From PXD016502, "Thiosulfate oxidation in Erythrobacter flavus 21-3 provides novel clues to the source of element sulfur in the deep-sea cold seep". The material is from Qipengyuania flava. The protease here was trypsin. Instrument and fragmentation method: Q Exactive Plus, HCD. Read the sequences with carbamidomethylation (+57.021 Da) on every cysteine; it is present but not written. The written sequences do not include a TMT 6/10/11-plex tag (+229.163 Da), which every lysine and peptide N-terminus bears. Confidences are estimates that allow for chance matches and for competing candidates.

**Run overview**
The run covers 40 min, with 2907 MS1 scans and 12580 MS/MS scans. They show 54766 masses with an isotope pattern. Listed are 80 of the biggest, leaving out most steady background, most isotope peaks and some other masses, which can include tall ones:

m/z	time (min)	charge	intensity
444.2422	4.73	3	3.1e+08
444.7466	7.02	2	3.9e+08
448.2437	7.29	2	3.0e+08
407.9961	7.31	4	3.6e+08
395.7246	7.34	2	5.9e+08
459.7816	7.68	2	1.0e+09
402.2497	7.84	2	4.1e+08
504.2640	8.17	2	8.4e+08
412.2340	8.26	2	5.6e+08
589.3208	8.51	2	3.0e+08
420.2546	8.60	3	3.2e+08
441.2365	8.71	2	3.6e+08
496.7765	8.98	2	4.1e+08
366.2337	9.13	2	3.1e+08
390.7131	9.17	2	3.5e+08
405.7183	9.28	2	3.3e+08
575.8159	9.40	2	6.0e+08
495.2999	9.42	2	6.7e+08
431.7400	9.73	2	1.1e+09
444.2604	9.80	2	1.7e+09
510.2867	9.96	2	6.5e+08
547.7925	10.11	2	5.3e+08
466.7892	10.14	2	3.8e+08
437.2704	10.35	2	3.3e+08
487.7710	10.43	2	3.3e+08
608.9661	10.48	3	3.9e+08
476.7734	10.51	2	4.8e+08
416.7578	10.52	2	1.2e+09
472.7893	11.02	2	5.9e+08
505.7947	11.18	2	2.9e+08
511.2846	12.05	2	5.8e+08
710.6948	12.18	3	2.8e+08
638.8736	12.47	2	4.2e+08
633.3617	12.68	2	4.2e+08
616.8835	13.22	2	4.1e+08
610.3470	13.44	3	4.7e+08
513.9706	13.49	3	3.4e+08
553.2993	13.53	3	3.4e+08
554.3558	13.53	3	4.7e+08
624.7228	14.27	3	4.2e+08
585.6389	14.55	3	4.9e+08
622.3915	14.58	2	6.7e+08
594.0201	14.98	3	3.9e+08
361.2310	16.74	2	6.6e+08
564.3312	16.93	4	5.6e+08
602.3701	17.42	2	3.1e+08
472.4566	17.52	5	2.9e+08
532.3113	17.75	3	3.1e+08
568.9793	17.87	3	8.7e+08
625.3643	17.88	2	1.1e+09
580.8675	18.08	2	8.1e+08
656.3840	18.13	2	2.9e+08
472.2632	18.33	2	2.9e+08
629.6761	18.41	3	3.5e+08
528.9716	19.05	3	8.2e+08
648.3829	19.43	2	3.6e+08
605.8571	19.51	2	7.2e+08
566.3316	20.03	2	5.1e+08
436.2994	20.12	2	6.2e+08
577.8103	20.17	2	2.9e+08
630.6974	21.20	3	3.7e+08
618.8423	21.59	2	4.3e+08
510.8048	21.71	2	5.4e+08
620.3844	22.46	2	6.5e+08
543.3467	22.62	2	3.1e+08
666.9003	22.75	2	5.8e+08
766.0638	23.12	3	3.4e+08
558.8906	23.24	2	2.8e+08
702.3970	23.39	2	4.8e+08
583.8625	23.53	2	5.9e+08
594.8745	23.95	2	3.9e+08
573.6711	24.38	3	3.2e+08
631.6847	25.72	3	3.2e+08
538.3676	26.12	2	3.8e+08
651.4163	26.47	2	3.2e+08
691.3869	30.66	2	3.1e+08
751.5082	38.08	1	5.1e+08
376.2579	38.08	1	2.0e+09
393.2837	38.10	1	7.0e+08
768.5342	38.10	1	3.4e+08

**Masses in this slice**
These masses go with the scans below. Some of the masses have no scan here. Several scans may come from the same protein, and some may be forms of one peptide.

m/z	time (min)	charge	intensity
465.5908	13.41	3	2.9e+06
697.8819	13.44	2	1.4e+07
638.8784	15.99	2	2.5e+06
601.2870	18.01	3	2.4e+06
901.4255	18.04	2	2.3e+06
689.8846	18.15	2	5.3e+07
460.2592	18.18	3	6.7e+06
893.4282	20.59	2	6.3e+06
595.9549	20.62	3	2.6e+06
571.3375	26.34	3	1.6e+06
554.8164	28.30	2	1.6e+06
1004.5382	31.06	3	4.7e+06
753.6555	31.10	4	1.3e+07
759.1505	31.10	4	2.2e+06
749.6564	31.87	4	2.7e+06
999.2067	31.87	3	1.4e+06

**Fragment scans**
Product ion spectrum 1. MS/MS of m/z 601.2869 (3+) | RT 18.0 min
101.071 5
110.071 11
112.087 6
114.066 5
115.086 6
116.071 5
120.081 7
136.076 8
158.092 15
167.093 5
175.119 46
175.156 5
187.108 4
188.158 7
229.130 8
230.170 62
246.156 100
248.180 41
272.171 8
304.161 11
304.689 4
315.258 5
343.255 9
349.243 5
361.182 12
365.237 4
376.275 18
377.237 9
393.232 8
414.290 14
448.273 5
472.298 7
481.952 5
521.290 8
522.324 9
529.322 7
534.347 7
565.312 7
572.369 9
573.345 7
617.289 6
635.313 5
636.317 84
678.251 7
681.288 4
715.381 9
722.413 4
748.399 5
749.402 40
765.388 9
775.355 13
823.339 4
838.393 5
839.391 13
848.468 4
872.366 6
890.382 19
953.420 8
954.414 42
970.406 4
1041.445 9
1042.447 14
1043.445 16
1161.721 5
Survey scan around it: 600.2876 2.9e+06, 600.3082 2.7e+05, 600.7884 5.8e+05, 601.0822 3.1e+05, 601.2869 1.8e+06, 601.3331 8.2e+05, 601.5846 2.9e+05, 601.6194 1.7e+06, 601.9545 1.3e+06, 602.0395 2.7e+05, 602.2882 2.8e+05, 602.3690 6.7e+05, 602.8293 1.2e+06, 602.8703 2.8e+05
Proposed peptides:
1. YQDLVDGTTM[Oxidation]EER	99%
Matched peaks: 636.32: b3 | 230.17: cleaved tag | 175.12: y1 | 749.40: b4 | 890.38: y8-CH4SO | 158.09: y1-NH3 | 775.36: y7-CH4SO | 304.16: y2 | 136.08: Y immonium | 521.29: b2 | 393.23: b1 | 112.09: R-NH3 immonium | 617.29: y5-CH4SO | 101.07: Q immonium | 848.47: b5 | 681.29: y5 | 365.24: a1

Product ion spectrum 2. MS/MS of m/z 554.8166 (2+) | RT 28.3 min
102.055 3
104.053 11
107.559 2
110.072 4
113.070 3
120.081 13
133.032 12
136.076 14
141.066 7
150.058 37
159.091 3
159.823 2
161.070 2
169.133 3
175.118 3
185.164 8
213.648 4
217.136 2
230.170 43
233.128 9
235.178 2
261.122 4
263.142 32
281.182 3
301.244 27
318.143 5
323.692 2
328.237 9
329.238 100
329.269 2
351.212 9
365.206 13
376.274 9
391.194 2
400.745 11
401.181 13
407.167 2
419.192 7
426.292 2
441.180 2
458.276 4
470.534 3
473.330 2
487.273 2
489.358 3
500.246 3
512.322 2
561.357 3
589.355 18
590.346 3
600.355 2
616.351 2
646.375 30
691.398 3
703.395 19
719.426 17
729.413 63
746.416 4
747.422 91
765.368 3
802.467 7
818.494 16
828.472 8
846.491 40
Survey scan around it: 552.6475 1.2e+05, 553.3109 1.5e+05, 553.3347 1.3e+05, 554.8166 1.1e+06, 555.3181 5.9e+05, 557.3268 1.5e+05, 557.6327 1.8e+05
Proposed peptides:
1. VPYGTVLM	99%
Matched peaks: 329.24: b1 | 747.42: b5 | 729.41: b5-H2O | 230.17: cleaved tag | 846.49: b6 | 150.06: y1 | 263.14: y2 | 646.38: b4 | 301.24: a1 | 589.36: b3 | 719.43: a5 | 818.49: a6 | 136.08: Y immonium | 104.05: M immonium | 233.13: int. PY-CO | 828.47: b6-H2O | 419.19: int. PYGT | 318.14: int. PYG | 261.12: int. PY | 561.36: a3 | 426.29: b2

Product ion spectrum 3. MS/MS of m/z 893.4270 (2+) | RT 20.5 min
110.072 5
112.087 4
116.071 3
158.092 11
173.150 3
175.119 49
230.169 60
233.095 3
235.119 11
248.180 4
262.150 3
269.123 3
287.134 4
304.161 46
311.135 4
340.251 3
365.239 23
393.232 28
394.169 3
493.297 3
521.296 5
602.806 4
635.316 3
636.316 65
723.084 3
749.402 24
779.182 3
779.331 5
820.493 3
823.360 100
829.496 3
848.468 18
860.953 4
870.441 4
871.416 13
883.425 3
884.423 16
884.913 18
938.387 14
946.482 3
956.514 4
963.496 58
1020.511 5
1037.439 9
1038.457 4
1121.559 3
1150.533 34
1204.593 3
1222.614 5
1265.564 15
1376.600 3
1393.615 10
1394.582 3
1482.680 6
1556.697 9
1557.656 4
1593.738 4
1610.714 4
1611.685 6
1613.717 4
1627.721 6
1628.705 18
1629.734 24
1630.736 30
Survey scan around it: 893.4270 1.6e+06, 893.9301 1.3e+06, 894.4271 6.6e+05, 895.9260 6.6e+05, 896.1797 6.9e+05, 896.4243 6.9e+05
Relative to scan 1, the neutral mass is about 16.00 Da lighter. The peaks in common include that scan's b1, b2, b3, b4, b5, y1 and y2.
Proposed peptides:
1. YQDLVDGTTMEER	99%
Matched peaks: 823.36: y7 | 636.32: b3 | 230.17: cleaved tag | 963.50: b6 | 175.12: y1 | 304.16: y2 | 1150.53: y10 | 393.23: b1 | 749.40: b4 | 365.24: a1 | 848.47: b5 | 884.91: precursor-NH3++ | 884.42: precursor-H2O++ | 1265.56: y11 | 938.39: y8 | 158.09: y1-NH3 | 1393.62: y12 | 1482.68: b11 | 521.30: b2 | 1020.51: b7 | 1222.61: b9 | 112.09: R-NH3 immonium | 1593.74: b12-H2O | 287.13: y2-NH3 | 1204.59: b9-H2O | 1121.56: b8 | 493.30: a2 | 946.48: b6-NH3 | 233.10: int. TM | 1376.60: y12-NH3

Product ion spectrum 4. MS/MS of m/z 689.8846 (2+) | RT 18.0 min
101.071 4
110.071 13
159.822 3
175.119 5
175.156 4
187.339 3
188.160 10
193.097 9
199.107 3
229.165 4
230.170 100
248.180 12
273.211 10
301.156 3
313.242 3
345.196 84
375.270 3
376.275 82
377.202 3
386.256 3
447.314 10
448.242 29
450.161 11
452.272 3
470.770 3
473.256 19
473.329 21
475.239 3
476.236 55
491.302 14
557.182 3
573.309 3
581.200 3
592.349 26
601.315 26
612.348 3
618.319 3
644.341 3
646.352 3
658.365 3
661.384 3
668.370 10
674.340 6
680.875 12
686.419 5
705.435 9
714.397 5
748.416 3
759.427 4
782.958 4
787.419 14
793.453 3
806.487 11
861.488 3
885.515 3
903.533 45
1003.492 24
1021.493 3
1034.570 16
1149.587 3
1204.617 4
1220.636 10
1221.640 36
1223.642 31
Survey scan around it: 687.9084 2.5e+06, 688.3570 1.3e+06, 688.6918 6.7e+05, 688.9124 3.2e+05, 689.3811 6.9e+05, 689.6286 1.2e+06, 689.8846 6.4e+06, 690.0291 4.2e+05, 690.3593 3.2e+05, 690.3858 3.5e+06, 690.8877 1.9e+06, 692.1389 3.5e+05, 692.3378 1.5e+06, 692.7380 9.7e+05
Proposed peptides:
1. DMPTITDK	99%
Matched peaks: 230.17: cleaved tag | 345.20: b1 | 376.28: y1 | 476.24: b2 | 903.53: y6 | 448.24: a2 | 592.35: y3 | 1003.49: b7 | 1034.57: y7 | 787.42: b5 | 491.30: y2 | 680.88: precursor-H2O++ | 806.49: y5 | 705.44: y4 | 674.34: b4 | 759.43: a5 | 199.11: int. PT | 885.52: y6-H2O | 452.27: y6++

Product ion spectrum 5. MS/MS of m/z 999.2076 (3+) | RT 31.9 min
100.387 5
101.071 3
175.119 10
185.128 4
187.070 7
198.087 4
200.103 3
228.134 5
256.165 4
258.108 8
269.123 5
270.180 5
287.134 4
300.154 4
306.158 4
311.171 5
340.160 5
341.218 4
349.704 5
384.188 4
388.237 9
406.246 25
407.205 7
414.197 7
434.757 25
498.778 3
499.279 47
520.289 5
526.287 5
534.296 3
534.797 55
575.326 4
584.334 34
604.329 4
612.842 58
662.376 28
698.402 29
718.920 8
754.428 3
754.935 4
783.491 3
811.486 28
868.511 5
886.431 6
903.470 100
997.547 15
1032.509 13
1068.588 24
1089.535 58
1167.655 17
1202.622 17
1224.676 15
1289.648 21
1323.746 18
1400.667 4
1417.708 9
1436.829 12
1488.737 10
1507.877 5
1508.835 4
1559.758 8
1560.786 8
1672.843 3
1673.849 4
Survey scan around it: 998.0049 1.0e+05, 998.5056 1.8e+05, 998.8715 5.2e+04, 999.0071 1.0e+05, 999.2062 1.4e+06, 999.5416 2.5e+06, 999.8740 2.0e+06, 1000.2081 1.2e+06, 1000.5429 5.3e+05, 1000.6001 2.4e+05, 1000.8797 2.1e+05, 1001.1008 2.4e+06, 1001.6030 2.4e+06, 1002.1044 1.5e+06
Proposed peptides:
1. GTPVNIGEAVGVIAAQSIGEPGTQLTMR	99%
Matched peaks: 903.47: y8 | 1089.54: y10 | 698.40: b5 | 811.49: b6 | 1068.59: b9 | 1289.65: y12 | 1323.75: b12 | 1167.66: b10 | 1202.62: y11 | 1224.68: b11 | 997.55: b8 | 1032.51: y9 | 1436.83: b13 | 1488.74: y14 | 175.12: y1 | 388.24: b2 | 1417.71: y13 | 258.11: int. GEA | 187.07: int. GE | 407.21: y3 | 414.20: int. NIGE | 1507.88: b14 | 228.13: int. NI | 269.12: int. AQS-H2O | 868.51: b7 | 520.29: y4 | 311.17: int. PVN | 270.18: int. GVI | 306.16: y2 | 1400.67: y13-NH3 | 185.13: int. IA | 300.15: int. IGE | 287.13: int. AQS | 341.22: int. GVIA | 256.17: int. VGV | 384.19: int. PGTQ | 783.49: a6 | 101.07: Q immonium | 200.10: int. AQ

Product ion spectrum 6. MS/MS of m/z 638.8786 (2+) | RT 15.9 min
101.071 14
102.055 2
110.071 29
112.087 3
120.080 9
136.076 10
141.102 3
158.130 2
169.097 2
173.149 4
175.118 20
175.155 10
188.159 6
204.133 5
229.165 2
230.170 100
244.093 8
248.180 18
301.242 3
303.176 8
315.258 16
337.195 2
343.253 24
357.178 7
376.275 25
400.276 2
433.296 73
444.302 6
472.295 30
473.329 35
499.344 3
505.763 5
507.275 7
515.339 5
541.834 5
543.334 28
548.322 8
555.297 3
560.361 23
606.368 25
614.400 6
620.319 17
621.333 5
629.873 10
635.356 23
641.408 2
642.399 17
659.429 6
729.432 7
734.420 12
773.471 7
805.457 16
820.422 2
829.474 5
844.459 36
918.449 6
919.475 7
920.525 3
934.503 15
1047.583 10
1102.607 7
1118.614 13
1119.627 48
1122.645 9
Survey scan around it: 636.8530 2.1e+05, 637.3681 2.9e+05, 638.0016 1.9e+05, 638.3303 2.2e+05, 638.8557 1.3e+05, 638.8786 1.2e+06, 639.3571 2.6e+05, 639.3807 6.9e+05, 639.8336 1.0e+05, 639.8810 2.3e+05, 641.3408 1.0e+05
Proposed peptides:
1. LEAVSDGK	99%
Matched peaks: 230.17: cleaved tag | 433.30: y2 | 844.46: b6 | 472.30: b2 | 543.33: b3 | 376.28: y1 | 343.25: b1 | 635.36: y4 | 642.40: b4 | 315.26: a1 | 805.46: y6 | 934.50: y7 | 734.42: y5 | 629.87: precursor-H2O++ | 548.32: y3 | 729.43: b5 | 444.30: a2 | 515.34: a3 | 102.06: E immonium

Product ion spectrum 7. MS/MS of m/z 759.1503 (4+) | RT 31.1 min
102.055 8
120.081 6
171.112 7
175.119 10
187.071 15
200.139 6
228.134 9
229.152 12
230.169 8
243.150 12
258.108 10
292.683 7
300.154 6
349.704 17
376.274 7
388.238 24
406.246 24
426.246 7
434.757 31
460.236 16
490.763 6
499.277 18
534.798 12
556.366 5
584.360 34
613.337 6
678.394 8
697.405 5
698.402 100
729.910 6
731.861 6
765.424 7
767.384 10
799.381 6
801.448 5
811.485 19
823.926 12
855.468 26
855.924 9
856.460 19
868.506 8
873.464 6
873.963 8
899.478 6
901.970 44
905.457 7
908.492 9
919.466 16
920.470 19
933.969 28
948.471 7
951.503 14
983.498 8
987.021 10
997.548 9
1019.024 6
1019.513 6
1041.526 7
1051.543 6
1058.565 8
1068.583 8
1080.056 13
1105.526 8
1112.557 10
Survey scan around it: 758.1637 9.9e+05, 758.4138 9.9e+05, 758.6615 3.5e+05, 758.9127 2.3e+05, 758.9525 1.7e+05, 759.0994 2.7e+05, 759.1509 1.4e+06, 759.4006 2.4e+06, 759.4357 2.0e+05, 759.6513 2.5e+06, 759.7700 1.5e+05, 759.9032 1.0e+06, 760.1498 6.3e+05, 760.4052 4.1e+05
Proposed peptides:
1. GTPVNIGEAVGVIAAQSIGEPGTQLTM[Oxidation]R and a sodium ion in place of a proton (+21.982 Da), position not fixed by the fragments	35%
2. GTPVNIGEAVGVIAAQSIGEP[Oxidation]GTQLTMR, carrying a sodium ion in place of a proton (+21.982 Da) at an undetermined site	5%
Matched peaks (first sequence): 698.40: b5 | 901.97: y18-CH4SO++ | 584.36: b4 | 933.97: y18++ | 855.47: y8-CH4SO | 388.24: b2 | 811.49: b6 | 460.24: y8++ | 919.47: y8 | 951.50: y19-CH4SO++ | 823.93: y16-CH4SO++ | 175.12: y1 | 767.38: y15-CH4SO++ | 987.02: y20-CH4SO++ | 258.11: int. GEA | 997.55: b8 | 855.92: y16++ | 228.13: int. AVG | 983.50: y19++ | 868.51: b7 | 1068.58: b9 | 230.17: cleaved tag | 102.06: E immonium | 873.96: y17-CH4SO++ 13C | 905.46: y17++ | 873.46: y17-CH4SO++ | 1019.02: y20++ | 799.38: y15++ | 300.15: int. IGE | 556.37: a4

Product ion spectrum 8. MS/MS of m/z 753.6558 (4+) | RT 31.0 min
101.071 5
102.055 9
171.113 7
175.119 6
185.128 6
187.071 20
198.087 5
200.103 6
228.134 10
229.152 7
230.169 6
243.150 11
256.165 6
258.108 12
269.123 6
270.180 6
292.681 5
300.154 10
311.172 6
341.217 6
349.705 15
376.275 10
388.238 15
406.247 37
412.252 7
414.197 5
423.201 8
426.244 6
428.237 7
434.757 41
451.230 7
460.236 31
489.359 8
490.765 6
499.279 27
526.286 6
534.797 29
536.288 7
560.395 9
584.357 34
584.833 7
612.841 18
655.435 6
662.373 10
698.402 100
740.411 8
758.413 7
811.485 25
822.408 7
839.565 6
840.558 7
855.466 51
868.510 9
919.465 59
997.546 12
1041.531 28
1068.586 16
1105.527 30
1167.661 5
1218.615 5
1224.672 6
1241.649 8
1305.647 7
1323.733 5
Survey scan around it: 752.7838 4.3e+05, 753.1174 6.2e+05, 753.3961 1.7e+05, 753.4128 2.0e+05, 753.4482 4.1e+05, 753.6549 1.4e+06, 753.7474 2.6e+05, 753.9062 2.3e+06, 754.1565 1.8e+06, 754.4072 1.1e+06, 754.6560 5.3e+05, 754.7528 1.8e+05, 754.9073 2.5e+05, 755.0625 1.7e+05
Relative to scan 5, the neutral mass is about 15.99 Da heavier. The peaks in common include that scan's b6, b7, b8, b9, b10, b11, b12 and y1. Moved by the same mass: that scan's y3 to 423.20, y4 to 536.29, y8 to 919.47, y10 to 1105.53, y11 to 1218.62.
Proposed peptides:
1. GTPVNIGEAVGVIAAQSIGEPGTQLTM[Oxidation]R	99%
Matched peaks: 698.40: b5 | 919.47: y8 | 855.47: y8-CH4SO | 584.36: b4 | 460.24: y8++ | 1105.53: y10 | 1041.53: y10-CH4SO | 811.49: b6 | 187.07: int. GE | 1068.59: b9 | 388.24: b2 | 258.11: int. GEA | 997.55: b8 | 228.13: int. NI | 300.15: int. IGE | 868.51: b7 | 102.06: E immonium | 1241.65: y12-CH4SO | 423.20: y3 | 1305.65: y12 | 758.41: y7-CH4SO | 428.24: y8-CH4SO++ | 536.29: y4 | 171.11: int. IG | 451.23: y8-H2O++ | 822.41: y7 | 185.13: int. IA | 311.17: int. PVN | 175.12: y1 | 270.18: int. GVI | 341.22: int. GVIA | 230.17: cleaved tag | 256.17: int. VGV | 200.10: int. AQ | 1224.67: b11 | 414.20: int. NIGE | 1218.62: y11 | 1323.73: b12 | 101.07: Q immonium | 1167.66: b10

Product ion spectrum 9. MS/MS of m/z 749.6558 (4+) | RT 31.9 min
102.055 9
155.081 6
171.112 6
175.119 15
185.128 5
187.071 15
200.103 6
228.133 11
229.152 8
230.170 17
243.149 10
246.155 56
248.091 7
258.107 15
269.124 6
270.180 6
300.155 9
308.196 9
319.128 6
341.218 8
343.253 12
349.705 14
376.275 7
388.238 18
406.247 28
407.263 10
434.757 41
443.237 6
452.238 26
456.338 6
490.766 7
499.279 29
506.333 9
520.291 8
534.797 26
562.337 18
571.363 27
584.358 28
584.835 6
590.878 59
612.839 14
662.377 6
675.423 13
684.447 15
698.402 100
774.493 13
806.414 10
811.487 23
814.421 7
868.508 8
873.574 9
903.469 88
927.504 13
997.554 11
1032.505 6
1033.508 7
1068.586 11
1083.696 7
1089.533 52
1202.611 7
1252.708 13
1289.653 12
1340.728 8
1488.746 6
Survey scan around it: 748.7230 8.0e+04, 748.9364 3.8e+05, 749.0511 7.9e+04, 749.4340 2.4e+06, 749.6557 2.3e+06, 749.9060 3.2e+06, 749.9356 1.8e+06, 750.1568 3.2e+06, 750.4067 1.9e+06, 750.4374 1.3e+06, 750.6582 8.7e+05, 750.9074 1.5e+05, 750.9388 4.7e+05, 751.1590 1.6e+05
The same neutral mass as scan 5, at another charge and at about the same time. Recurring here: that scan's y1, y4, y8, y9, y10, y11, y12 and y14.
Proposed peptides:
1. GTPVNIGEAVGVIAAQSIGEPGTQLTMR	99%
Matched peaks: 698.40: b5 | 903.47: y8 | 1089.53: y10 | 584.36: b4 | 452.24: y8++ | 811.49: b6 | 388.24: b2 | 230.17: cleaved tag | 187.07: int. GE | 175.12: y1 | 258.11: int. GEA | 1289.65: y12 | 228.13: int. NI | 1068.59: b9 | 997.55: b8 | 806.41: y7 | 102.06: E immonium | 300.16: int. IGE | 868.51: b7 | 341.22: int. GVIA | 520.29: y4 | 1202.61: y11 | 1033.51: y9 13C | 270.18: int. GVI | 155.08: int. PG | 171.11: int. IG | 1488.75: y14 | 1032.51: y9 | 200.10: int. AQ | 443.24: y8-H2O++ | 185.13: int. IA

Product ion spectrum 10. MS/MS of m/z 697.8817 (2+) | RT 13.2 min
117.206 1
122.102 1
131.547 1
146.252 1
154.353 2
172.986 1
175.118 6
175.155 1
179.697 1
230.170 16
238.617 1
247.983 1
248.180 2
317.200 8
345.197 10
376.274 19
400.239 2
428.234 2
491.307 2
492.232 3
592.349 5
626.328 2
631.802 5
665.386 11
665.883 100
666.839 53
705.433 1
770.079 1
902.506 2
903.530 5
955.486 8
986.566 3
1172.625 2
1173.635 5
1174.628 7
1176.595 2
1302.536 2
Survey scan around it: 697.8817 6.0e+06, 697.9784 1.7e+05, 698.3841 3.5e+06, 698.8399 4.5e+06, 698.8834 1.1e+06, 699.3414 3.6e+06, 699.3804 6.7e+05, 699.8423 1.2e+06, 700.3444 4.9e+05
Relative to scan 4, this peptide measures about 15.99 Da heavier. The peaks in common include scan 4's b1, y1, y2, y3, y4 and y6. Shifted by that mass: scan 4's b2 to 492.23.
Proposed peptides:
1. DM[Oxidation]PTITDK	99%
Matched peaks: 665.88: precursor-CH4SO++ | 376.27: y1 | 230.17: cleaved tag | 345.20: b1 | 317.20: a1 | 955.49: b7-CH4SO | 592.35: y3 | 903.53: y6 | 492.23: b2 | 986.57: y7-CH4SO | 428.23: b2-CH4SO | 491.31: y2 | 705.43: y4

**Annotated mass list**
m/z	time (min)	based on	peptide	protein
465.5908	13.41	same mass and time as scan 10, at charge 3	DM[Oxidation]PTITDK	rpoC
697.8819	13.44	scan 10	DM[Oxidation]PTITDK	rpoC
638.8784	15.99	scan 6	LEAVSDGK	rpoC
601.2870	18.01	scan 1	YQDLVDGTTM[Oxidation]EER	rpoC
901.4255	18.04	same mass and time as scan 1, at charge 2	YQDLVDGTTM[Oxidation]EER	rpoC
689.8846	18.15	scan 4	DMPTITDK	rpoC
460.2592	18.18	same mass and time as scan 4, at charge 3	DMPTITDK	rpoC
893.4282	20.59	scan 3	YQDLVDGTTMEER	rpoC
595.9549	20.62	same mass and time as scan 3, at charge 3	YQDLVDGTTMEER	rpoC
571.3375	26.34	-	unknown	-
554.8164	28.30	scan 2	VPYGTVLM	rpoC
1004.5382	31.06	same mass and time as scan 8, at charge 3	GTPVNIGEAVGVIAAQSIGEPGTQLTM[Oxidation]R	rpoC
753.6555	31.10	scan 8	GTPVNIGEAVGVIAAQSIGEPGTQLTM[Oxidation]R	rpoC
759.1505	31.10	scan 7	GTPVNIGEAVGVIAAQSIGEPGTQLTM[Oxidation]R with a sodium ion in place of a proton (+21.982 Da) (unlocalised) (only a guess)	rpoC, if the peptide is right
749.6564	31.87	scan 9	GTPVNIGEAVGVIAAQSIGEPGTQLTMR	rpoC
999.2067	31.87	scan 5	GTPVNIGEAVGVIAAQSIGEPGTQLTMR	rpoC

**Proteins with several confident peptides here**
- Scans 1, 2, 3, 4, 5, 6, 8, 9 and 10: 5 peptides of DNA-directed RNA polymerase subunit beta' (rpoC, A0A3T1CE65, Qipengyuania flava). These scans cover residues 913-940, 956-963, 968-975, 1003-1010 and 1043-1055 of its 1442 residues. Scan 7 may belong here too.